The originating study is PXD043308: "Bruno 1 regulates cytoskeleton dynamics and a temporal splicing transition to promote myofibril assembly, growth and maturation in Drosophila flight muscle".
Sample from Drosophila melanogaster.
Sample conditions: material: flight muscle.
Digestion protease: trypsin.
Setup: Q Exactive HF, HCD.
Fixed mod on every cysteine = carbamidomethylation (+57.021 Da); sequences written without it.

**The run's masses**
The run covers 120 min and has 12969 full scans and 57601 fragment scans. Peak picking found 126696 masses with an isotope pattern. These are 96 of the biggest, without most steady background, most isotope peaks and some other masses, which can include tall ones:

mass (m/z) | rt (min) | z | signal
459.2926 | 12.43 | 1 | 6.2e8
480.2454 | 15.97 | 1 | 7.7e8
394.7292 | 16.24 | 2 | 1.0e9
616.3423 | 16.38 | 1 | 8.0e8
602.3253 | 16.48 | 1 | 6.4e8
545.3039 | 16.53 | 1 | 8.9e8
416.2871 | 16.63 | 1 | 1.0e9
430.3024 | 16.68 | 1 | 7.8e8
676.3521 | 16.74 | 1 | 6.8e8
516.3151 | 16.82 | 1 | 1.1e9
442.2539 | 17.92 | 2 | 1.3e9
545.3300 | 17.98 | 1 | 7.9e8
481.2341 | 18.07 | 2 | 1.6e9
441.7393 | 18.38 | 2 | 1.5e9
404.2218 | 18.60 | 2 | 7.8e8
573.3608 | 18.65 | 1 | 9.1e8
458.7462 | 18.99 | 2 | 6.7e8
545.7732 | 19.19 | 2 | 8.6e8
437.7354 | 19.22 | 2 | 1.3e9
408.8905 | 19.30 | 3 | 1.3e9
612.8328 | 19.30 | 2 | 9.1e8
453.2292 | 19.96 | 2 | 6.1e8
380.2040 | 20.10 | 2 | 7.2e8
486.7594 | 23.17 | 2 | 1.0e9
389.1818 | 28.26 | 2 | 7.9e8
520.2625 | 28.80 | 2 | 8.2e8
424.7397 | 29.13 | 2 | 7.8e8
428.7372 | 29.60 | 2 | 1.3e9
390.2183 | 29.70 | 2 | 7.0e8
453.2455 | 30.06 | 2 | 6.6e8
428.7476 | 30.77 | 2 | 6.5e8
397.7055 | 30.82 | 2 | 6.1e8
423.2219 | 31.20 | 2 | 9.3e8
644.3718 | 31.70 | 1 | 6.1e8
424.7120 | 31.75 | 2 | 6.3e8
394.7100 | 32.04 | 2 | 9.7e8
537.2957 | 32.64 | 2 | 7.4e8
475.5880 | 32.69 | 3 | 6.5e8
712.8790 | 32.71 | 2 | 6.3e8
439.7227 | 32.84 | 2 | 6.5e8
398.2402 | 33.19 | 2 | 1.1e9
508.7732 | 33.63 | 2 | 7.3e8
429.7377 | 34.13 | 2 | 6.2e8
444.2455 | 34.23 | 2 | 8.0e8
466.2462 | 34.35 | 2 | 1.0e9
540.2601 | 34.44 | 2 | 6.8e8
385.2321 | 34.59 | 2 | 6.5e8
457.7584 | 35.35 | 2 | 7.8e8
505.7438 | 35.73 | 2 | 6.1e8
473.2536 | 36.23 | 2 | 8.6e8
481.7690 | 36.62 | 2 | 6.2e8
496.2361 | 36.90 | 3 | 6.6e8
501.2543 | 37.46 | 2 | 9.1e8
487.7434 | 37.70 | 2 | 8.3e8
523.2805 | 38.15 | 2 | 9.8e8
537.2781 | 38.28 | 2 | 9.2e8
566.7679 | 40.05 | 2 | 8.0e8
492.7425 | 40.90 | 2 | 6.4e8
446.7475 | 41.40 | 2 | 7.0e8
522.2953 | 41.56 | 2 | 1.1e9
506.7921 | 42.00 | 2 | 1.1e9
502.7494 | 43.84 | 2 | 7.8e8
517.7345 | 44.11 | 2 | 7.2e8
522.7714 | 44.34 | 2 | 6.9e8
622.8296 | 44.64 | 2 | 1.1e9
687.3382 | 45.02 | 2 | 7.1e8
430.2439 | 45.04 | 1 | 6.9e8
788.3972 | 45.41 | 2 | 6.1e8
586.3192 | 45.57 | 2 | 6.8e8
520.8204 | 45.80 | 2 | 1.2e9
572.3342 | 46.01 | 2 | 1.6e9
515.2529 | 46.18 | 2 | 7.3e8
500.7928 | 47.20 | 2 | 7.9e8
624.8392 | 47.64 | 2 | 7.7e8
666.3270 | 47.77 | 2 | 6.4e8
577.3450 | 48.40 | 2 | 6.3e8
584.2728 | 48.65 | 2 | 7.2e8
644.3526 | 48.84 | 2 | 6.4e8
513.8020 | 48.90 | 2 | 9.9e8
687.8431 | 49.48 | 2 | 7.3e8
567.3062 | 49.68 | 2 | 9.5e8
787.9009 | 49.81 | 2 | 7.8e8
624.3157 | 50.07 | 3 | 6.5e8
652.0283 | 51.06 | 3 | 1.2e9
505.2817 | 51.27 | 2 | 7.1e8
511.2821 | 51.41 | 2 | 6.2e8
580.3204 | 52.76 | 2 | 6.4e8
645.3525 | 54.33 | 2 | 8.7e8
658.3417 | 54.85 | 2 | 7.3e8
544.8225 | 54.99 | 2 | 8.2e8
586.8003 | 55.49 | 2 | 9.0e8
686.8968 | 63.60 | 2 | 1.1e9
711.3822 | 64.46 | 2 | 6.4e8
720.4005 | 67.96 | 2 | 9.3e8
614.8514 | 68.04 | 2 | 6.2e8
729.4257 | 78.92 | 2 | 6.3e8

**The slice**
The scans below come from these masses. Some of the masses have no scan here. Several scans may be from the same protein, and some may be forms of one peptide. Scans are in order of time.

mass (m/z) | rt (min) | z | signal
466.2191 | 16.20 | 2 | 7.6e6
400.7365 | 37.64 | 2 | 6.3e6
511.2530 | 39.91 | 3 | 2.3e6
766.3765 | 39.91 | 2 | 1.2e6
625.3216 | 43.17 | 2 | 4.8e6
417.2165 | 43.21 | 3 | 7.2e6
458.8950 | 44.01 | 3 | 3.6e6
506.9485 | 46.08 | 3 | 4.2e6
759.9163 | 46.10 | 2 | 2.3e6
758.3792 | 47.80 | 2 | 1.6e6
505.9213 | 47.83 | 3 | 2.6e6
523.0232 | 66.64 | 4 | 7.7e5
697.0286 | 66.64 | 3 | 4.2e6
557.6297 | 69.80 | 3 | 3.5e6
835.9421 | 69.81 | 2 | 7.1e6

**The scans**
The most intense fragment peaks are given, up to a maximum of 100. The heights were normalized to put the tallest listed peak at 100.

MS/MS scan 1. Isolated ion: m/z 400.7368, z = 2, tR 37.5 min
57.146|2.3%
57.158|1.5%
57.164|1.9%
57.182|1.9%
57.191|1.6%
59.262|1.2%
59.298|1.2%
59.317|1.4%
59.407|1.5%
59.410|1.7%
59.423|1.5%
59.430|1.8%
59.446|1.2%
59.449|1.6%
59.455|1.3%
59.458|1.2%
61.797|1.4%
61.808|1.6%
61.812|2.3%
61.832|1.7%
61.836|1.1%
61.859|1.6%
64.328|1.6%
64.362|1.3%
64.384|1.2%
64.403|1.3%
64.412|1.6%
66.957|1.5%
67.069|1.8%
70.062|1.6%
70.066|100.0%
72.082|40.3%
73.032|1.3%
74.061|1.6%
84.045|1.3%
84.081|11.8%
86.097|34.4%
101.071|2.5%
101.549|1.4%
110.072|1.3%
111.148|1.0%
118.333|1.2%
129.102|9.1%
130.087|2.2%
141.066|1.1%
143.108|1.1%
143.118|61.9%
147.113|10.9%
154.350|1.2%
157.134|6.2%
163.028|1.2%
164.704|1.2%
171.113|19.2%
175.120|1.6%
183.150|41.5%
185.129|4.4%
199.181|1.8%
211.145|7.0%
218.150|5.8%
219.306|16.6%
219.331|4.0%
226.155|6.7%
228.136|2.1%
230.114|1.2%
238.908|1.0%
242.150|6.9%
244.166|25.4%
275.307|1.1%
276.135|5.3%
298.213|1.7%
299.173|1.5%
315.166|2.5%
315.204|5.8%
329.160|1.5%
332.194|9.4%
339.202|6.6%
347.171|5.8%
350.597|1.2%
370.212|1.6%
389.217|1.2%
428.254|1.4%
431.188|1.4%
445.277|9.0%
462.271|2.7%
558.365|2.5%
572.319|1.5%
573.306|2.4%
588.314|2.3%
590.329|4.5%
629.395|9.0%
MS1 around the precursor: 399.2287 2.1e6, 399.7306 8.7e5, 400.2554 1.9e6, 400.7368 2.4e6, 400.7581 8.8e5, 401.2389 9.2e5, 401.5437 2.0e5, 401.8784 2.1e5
Assignment: PIQFAPK, probability 0.65
Explained peaks:
y1 147.11
y2 244.17
y3 315.20
y4 462.27
y5 590.33
b2 211.15
b3 339.20
y1-H2O 129.10
y1-NH3 130.09
y2-H2O 226.16
y5-NH3 573.31
a2 183.15
internal-IQ 242.15
internal-QF 276.14
internal-QFA 347.17
internal-IQF 389.22
imm. P 70.07
imm. Q-NH3 84.05
imm. K-NH3 84.08
imm. L/I 86.10
imm. Q 101.07

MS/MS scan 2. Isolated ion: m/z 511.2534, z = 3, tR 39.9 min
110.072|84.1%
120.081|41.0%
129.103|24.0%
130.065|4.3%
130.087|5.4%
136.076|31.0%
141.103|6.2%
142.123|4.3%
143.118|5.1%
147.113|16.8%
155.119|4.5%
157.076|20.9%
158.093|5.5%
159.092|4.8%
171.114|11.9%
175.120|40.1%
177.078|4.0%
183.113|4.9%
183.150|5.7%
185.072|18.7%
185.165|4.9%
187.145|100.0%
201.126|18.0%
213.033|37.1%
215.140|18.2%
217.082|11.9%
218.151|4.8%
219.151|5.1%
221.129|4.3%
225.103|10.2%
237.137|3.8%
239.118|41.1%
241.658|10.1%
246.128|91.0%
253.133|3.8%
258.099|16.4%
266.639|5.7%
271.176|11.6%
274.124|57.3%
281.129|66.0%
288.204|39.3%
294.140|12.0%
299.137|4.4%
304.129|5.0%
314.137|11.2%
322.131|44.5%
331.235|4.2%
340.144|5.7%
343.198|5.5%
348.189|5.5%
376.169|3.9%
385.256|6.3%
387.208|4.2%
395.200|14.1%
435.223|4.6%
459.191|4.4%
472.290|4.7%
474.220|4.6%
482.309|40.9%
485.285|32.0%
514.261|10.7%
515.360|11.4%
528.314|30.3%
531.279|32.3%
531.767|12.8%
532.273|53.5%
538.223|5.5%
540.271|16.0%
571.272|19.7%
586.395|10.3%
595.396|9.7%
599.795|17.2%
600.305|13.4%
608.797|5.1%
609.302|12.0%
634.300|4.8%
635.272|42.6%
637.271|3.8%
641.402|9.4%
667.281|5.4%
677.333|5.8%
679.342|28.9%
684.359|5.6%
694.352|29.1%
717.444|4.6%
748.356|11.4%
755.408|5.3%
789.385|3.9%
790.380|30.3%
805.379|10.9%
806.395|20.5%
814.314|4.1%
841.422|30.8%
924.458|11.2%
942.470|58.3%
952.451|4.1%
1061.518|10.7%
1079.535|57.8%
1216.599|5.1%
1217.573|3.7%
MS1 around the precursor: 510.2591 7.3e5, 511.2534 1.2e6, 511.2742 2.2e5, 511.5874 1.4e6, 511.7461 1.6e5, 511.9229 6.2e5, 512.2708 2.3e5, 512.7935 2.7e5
Assignment: AQHSNEM[Oxidation]MAAILAK selected as M+1, probability 0.85
Explained peaks:
y1 147.11
y2 218.15
y3 331.24
y5 515.36
y6 586.40
b6 667.28
b7 814.31
y1-H2O 129.10
y1-NH3 130.09
y2-NH3 201.13
imm. H 110.07

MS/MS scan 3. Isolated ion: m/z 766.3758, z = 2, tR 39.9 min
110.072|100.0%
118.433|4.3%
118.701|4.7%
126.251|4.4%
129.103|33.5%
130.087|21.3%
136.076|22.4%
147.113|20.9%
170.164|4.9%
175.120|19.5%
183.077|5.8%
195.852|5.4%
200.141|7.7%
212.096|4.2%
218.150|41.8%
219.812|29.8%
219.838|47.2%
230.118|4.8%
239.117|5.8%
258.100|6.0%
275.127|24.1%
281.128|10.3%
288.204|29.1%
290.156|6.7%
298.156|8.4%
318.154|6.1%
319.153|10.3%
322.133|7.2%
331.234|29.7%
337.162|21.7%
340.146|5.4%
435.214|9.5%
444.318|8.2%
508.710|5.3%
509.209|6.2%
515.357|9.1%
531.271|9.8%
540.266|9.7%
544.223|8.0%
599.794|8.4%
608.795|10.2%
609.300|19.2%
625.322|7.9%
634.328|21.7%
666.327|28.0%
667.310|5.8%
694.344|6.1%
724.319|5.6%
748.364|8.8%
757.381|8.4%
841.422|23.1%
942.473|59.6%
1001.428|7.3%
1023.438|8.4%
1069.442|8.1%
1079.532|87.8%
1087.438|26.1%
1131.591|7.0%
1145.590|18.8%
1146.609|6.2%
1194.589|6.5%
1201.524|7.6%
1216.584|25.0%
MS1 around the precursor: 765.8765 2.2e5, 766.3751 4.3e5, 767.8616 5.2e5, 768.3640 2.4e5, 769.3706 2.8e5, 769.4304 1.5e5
Assignment: AQHSNEM[Oxidation]MAAILAK selected as M+1, probability 0.60; or AQHSNEMM[Oxidation]AAILAK selected as M+1, probability 0.40
The site of the modification is ambiguous.
Explained peaks for the first candidate:
y1 147.11
y2 218.15
y3 331.23
y4 444.32
y5 515.36
y11 1194.59
y12++ 666.33
b3 337.16
b9++ 508.71
b10 1087.44
b10++ 544.22
y1-H2O 129.10
y1-NH3 130.09
y2-H2O 200.14
y12-CH4SO++ 634.33
b2-NH3 183.08
b3-H2O 319.15
b10-CH4SO 1023.44
imm. H 110.07
b9++ 13C 509.21

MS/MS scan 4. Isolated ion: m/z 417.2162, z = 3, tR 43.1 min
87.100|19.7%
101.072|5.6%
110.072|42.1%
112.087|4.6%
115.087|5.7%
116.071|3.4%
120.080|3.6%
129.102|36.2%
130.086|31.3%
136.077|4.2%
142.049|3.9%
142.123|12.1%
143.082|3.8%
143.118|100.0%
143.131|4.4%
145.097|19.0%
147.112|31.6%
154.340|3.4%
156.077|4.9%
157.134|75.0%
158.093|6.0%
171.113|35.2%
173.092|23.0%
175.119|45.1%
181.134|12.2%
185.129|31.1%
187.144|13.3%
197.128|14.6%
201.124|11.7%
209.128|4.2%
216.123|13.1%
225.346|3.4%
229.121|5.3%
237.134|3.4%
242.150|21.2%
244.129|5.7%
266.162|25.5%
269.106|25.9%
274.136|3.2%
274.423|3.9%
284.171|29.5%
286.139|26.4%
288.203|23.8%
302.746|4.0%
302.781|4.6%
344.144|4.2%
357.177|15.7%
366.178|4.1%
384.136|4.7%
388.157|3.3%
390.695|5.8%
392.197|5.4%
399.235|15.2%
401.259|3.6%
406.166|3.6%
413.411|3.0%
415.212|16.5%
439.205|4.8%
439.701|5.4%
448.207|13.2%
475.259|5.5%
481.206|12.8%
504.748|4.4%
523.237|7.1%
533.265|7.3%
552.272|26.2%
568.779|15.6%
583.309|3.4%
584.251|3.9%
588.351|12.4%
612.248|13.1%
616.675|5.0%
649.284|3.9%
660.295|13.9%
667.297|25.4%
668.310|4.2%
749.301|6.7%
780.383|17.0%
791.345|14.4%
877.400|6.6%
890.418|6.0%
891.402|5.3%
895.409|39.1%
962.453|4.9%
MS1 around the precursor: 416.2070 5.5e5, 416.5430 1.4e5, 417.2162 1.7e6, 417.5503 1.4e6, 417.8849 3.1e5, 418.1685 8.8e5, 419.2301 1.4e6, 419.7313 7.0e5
Assignment: LAGLDLDHMHK, probability 0.99
Explained peaks:
y1 147.11
y2 284.17
y3 415.21
y4 552.27
y5 667.30
y6 780.38
y6++ 390.70
y7 895.41
y7++ 448.21
y8++ 504.75
y9++ 533.27
y10++ 568.78
b2 185.13
b3 242.15
y1-H2O 129.10
y1-NH3 130.09
y2-H2O 266.16
y5-H2O 649.28
y7-H2O 877.40
y7-H2O++ 439.21
a2 157.13
internal-GLD 286.14
internal-DLD 344.14
internal-AGLD 357.18
internal-LDH 366.18
internal-DHM 384.14
internal-HMH 406.17
internal-DLDH 481.21
imm. H 110.07

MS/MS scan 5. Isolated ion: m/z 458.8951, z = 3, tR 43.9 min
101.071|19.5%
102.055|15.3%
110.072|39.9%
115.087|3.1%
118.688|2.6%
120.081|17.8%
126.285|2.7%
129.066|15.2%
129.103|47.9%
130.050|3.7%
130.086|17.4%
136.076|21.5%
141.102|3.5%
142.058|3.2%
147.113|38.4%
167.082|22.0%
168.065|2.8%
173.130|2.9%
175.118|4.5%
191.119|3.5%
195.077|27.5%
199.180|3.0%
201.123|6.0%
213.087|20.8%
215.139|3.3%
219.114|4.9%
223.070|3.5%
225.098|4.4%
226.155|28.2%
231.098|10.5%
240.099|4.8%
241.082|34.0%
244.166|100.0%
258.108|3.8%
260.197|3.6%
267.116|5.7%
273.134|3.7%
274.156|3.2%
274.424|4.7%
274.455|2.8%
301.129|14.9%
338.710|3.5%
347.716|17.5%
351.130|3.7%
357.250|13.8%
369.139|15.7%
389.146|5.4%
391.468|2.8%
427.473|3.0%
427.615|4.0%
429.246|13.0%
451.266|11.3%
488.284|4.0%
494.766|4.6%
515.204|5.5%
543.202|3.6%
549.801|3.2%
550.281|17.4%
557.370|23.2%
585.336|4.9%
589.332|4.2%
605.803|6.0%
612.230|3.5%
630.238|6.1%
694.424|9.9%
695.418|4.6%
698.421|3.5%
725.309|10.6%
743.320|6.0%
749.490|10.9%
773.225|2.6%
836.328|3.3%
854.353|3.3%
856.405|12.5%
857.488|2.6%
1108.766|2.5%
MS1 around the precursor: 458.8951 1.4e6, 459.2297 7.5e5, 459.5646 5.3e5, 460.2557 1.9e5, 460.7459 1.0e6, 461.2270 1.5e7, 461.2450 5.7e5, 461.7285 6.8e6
Assignment: EEQMYHSILPK, probability 0.98
Explained peaks:
y1 147.11
y2 244.17
y3 357.25
y5 557.37
y6 694.42
y6++ 347.72
y7 857.49
y7++ 429.25
y8++ 494.77
y1-H2O 129.10
y1-NH3 130.09
y2-H2O 226.16
y6-H2O++ 338.71
y9-NH3++ 550.28
b2-H2O 241.08
b3-H2O 369.14
a1 102.06
a2 231.10
internal-SI-CO 173.13
internal-SI 201.12
internal-HS 225.10
internal-EQ-H2O 240.10
internal-EQ 258.11
internal-YH-CO 273.13
internal-YH 301.13
internal-EQM 389.15
internal-HSIL 451.27
imm. Q 101.07
imm. H 110.07
imm. Y 136.08

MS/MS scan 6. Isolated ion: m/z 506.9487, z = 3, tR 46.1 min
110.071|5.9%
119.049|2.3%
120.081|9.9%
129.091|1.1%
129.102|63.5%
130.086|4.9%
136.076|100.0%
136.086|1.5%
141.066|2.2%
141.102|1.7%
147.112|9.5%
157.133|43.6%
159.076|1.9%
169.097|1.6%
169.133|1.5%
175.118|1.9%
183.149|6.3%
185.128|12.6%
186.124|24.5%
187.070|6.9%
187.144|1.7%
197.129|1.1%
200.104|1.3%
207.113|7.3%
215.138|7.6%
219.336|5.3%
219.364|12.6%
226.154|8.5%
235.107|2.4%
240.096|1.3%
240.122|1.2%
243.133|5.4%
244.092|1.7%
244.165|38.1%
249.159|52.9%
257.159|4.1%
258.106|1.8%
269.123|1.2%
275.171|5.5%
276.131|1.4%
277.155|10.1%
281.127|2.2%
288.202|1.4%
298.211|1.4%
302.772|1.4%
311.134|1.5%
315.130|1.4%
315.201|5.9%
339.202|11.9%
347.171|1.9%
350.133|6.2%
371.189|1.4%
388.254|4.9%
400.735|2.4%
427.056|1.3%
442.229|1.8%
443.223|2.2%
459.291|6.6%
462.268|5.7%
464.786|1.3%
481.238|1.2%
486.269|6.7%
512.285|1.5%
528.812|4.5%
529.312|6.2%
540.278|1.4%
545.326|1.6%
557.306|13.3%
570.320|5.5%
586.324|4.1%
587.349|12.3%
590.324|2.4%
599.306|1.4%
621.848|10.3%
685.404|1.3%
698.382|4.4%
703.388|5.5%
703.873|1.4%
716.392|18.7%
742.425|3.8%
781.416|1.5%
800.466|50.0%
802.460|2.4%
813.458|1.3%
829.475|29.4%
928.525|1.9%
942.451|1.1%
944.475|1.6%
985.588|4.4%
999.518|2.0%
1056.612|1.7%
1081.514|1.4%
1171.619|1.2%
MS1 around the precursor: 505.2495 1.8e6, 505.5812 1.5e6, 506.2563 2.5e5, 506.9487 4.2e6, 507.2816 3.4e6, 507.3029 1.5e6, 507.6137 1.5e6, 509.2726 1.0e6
Assignment: LYADAGKPIQFAPK, probability 0.99
Explained peaks:
y1 147.11
y2 244.17
y3 315.20
y4 462.27
y5 590.32
y7 800.47
y7++ 400.74
y8++ 464.79
y9 985.59
y10 1056.61
y10++ 528.81
y11++ 586.32
y12++ 621.85
y13++ 703.39
b2 277.16
y1-H2O 129.10
y1-NH3 130.09
y2-H2O 226.15
a2 249.16
internal-AP-CO 141.10
internal-AD-CO 159.08
internal-AP 169.10
internal-GK 186.12
internal-AD 187.07
internal-YA-CO 207.11
internal-YA 235.11
internal-DAG 244.09
internal-AGK 257.16
internal-ADA 258.11
internal-ADAG 315.13
internal-PIQ 339.20
internal-QFA 347.17
internal-YAD 350.13
internal-PIQF 486.27
internal-PIQFA 557.31
imm. F 120.08
imm. Y 136.08

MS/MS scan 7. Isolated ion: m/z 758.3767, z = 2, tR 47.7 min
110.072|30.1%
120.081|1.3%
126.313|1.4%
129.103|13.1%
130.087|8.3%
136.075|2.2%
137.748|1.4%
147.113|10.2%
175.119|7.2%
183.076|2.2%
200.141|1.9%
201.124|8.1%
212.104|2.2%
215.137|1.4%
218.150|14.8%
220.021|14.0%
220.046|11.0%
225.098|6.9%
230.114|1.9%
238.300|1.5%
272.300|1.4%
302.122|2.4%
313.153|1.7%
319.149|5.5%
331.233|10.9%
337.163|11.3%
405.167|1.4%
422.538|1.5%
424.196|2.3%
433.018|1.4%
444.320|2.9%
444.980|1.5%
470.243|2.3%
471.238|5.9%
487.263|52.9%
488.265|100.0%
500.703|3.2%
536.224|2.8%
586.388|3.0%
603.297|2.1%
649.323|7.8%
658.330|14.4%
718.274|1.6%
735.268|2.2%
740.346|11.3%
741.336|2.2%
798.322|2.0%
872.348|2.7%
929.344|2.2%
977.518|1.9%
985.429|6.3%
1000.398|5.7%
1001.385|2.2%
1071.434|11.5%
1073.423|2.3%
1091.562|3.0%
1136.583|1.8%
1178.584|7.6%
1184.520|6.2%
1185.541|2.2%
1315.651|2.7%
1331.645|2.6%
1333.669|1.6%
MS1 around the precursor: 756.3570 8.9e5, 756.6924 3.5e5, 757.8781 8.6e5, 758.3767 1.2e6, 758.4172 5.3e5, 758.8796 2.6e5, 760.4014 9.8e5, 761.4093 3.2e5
Assignment: AQHSNEMMAAILAK selected as M+1, probability 0.99
Explained peaks:
y1 147.11
y2 218.15
y3 331.23
y4 444.32
y6 586.39
y9 977.52
y10 1091.56
y11 1178.58
y12 1315.65
y12++ 658.33
b3 337.16
b4 424.20
b7 798.32
b9 1000.40
b9++ 500.70
b10 1071.43
b10++ 536.22
b11 1184.52
y1-H2O 129.10
y1-NH3 130.09
y2-H2O 200.14
y2-NH3 201.12
y12-H2O++ 649.32
b2-NH3 183.08
b3-H2O 319.15
imm. H 110.07

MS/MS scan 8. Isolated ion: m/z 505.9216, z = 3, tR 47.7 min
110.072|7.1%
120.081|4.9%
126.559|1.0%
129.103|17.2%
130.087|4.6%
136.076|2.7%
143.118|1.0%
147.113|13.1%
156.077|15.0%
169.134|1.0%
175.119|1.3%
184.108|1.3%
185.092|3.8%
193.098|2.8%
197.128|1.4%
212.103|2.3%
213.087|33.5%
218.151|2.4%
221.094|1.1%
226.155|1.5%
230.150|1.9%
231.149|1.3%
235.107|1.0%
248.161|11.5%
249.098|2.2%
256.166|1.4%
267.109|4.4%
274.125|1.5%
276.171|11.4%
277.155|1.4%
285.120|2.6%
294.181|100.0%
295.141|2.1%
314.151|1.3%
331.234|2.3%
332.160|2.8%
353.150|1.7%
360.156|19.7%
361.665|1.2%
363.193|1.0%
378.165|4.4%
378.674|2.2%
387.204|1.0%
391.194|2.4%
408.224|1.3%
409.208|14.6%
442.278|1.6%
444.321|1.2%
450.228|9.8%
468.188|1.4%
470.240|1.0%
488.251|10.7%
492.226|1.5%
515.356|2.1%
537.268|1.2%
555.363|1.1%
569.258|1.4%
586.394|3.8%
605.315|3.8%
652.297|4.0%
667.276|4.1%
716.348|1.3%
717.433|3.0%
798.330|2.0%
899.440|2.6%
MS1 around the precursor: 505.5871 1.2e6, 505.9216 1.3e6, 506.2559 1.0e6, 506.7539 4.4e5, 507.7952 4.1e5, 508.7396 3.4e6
Assignment: AQHSNEMMAAILAK selected as M+1, probability 0.90
Explained peaks:
y1 147.11
y2 218.15
y3 331.23
y4 444.32
y5 515.36
y6 586.39
y7 717.43
b6 667.28
b7 798.33
y1-H2O 129.10
y1-NH3 130.09
y10-H2O++ 537.27
imm. H 110.07

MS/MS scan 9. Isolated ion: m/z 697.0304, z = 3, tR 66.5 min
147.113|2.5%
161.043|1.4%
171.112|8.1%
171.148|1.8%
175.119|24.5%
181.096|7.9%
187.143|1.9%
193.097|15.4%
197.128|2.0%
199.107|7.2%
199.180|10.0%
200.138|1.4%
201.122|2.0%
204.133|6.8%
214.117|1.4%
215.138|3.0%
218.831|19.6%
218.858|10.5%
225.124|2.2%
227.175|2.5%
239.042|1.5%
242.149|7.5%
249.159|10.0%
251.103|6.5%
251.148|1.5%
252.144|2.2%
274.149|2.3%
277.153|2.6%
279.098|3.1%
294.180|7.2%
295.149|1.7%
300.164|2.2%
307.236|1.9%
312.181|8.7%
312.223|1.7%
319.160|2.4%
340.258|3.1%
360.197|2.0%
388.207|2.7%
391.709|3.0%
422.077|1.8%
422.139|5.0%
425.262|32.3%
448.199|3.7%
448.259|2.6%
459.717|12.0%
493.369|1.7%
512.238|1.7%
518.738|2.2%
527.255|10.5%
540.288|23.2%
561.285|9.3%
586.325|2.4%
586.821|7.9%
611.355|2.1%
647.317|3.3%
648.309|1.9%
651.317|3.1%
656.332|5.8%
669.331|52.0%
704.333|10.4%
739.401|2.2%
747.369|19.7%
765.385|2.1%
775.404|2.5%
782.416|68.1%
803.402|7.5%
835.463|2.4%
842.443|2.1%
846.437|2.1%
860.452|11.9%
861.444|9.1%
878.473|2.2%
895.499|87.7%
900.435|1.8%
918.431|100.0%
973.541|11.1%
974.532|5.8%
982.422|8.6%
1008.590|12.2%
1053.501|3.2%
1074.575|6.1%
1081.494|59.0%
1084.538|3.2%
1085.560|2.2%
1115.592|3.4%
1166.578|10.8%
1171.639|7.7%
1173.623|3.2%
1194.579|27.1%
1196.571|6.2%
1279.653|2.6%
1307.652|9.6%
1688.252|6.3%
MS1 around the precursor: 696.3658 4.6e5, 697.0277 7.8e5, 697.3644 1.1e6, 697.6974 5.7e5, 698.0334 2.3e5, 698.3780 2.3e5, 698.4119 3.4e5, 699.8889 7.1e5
Assignment: FDRDLGVDYILLEDLHR, probability 0.99
Explained peaks:
y1 175.12
y2 312.18
y3 425.26
y4 540.29
y5 669.33
y6 782.42
y6++ 391.71
y7 895.50
y7++ 448.26
y8 1008.59
y9 1171.64
y9++ 586.33
b5 647.32
b6 704.33
b7 803.40
b8 918.43
b8++ 459.72
b9 1081.49
b10 1194.58
b11 1307.65
b13++ 775.40
y2-NH3 295.15
y5-H2O 651.32
y6-NH3 765.39
y7-NH3 878.47
a9 1053.50
a10 1166.58
internal-LG 171.11
internal-IL-CO 199.18
internal-IL 227.18
internal-YI-CO 249.16
internal-DY-CO 251.10
internal-LH 251.15
internal-YI 277.15
internal-DY 279.10
internal-ILL 340.26

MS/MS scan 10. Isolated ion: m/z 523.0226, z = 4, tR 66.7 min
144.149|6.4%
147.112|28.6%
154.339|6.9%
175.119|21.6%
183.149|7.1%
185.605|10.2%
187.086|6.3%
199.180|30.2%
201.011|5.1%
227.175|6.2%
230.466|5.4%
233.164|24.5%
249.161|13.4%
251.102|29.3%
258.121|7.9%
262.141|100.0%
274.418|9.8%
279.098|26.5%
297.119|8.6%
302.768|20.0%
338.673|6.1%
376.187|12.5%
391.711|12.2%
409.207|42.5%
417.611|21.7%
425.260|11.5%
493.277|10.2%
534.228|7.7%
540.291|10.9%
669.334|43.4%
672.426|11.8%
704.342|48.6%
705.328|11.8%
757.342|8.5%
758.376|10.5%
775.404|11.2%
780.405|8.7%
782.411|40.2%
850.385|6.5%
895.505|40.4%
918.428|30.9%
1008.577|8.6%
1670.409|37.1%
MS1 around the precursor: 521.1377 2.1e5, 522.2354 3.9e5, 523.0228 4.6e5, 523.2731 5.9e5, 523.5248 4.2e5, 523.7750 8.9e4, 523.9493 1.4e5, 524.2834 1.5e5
The same neutral mass as scan 9, at another charge and at about the same time. The peaks in common include scan 9's y1, y3, y4, y5, y6, y6++, y7 and y8.
Assignment: FDRDLGVDYILLEDLHR, probability 0.99
Explained peaks:
y1 175.12
y3 425.26
y4 540.29
y5 669.33
y6 782.41
y6++ 391.71
y7 895.51
y8 1008.58
b4 534.23
b6 704.34
b8 918.43
b13++ 775.40

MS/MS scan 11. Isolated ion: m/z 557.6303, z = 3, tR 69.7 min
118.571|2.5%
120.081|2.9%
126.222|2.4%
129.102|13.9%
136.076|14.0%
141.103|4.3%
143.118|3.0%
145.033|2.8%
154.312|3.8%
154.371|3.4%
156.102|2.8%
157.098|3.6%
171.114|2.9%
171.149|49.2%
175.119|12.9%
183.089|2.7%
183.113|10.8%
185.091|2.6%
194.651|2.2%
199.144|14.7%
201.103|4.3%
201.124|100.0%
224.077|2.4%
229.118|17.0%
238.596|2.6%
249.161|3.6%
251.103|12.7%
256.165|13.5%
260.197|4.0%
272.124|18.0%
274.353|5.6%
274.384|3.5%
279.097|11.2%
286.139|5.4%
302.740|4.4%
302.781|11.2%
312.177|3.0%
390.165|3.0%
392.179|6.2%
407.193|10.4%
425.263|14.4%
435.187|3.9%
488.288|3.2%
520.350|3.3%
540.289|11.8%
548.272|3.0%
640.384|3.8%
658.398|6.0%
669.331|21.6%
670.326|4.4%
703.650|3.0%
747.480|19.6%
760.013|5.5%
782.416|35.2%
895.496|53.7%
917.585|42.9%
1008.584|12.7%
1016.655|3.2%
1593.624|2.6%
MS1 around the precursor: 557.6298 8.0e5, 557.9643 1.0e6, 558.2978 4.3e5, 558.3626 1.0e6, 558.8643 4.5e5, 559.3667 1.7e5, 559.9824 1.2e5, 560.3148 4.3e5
Relative to scan 10, this peptide measures about 418.19 Da lighter. The peaks in common include that scan's y1, y3, y4, y5, y6, y7 and y8.
Assignment: DLGVDYILLEDLHR, probability 0.99
Explained peaks:
y1 175.12
y2 312.18
y3 425.26
y4 540.29
y5 669.33
y6 782.42
y7 895.50
y8 1008.58
b2 229.12
b3 286.14
a2 201.12
internal-GV-CO 129.10
internal-LG-CO 143.12
internal-GV 157.10
internal-LG 171.11
internal-DY-CO 251.10
internal-GVD 272.12
internal-DY 279.10
internal-DYI 392.18
internal-GVDY 435.19
imm. Y 136.08
Probably co-isolated: VVGLGGIFLIK/2 at m/z 558.36, with b2 199.14, b3 256.17, y2 260.20, y4 520.35, y7 747.48, y9 917.59, y10 1016.66

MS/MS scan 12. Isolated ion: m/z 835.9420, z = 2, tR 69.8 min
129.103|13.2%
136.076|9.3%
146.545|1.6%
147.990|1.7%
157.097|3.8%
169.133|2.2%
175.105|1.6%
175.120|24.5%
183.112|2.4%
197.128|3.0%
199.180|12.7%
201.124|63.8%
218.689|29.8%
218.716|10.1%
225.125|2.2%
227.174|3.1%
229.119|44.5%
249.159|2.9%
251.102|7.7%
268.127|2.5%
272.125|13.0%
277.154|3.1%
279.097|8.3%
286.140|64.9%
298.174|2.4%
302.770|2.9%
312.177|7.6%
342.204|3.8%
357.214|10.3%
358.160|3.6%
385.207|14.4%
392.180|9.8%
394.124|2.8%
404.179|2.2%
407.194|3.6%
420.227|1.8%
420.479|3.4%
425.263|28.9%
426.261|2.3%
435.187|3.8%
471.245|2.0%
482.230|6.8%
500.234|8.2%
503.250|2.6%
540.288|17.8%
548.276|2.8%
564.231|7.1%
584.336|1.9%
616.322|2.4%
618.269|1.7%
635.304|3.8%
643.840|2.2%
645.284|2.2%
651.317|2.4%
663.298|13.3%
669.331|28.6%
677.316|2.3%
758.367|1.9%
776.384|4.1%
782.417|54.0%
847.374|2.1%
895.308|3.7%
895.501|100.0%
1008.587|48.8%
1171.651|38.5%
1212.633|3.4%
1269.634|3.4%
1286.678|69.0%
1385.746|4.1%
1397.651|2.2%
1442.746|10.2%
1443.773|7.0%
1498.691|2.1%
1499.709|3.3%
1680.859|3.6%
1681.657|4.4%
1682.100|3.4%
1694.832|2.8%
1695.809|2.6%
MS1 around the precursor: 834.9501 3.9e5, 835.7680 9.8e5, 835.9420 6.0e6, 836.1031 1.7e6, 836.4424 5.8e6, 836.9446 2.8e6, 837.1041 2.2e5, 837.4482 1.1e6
The same neutral mass as scan 11, at another charge and at about the same time. The peaks in common include scan 11's y1, y2, y3, y4, y5, y6, y7 and y8.
Assignment: DLGVDYILLEDLHR, probability 0.99
Explained peaks:
y1 175.12
y2 312.18
y3 425.26
y4 540.29
y5 669.33
y6 782.42
y7 895.50
y8 1008.59
y9 1171.65
y10 1286.68
y10++ 643.84
y11 1385.75
b2 229.12
b3 286.14
b4 385.21
b5 500.23
b6 663.30
b7 776.38
y5-H2O 651.32
y10-NH3 1269.63
b3-H2O 268.13
b5-H2O 482.23
b6-H2O 645.28
b7-H2O 758.37
a2 201.12
a4 357.21
a6 635.30
internal-GV-CO 129.10
internal-GV 157.10
internal-IL-CO 199.18
internal-IL 227.17
internal-YI-CO 249.16
internal-DY-CO 251.10
internal-GVD 272.13
internal-YI 277.15
internal-DY 279.10
internal-LED 358.16
internal-DYI 392.18
internal-GVDY 435.19
internal-LLED 471.25
imm. Y 136.08

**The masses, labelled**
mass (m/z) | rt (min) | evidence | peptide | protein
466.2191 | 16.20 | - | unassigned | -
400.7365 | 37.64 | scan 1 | PIQFAPK (uncertain) | IP12379p (Q29QT8), if the peptide is right
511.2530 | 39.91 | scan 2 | AQHSNEM[Oxidation]MAAILAK selected as M+1 | IP12379p (Q29QT8)
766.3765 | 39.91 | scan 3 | AQHSNEM[Oxidation]MAAILAK selected as M+1 (site uncertain) | IP12379p (Q29QT8)
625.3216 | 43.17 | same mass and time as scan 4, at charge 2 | LAGLDLDHMHK | IP12379p (Q29QT8)
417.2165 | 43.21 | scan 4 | LAGLDLDHMHK | IP12379p (Q29QT8)
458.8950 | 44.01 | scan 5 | EEQMYHSILPK | IP12379p (Q29QT8)
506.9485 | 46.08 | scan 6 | LYADAGKPIQFAPK | IP12379p (Q29QT8)
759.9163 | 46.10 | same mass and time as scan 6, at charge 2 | LYADAGKPIQFAPK | IP12379p (Q29QT8)
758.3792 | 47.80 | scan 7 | AQHSNEMMAAILAK selected as M+1 | IP12379p (Q29QT8)
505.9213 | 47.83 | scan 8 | AQHSNEMMAAILAK selected as M+1 | IP12379p (Q29QT8)
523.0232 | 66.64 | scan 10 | FDRDLGVDYILLEDLHR | IP12379p (Q29QT8)
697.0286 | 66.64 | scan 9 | FDRDLGVDYILLEDLHR | IP12379p (Q29QT8)
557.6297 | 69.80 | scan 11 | DLGVDYILLEDLHR | IP12379p (Q29QT8)
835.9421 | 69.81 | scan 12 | DLGVDYILLEDLHR | IP12379p (Q29QT8)

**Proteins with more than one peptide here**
- Scans 2, 3, 4, 5, 6, 7, 8, 9, 10, 11 and 12: 6 peptides of IP12379p (Q29QT8). These scans cover residues 84-97, 104-114, 118-131, 135-151 and 160-170 of its 419 residues. Scan 1 may belong here too.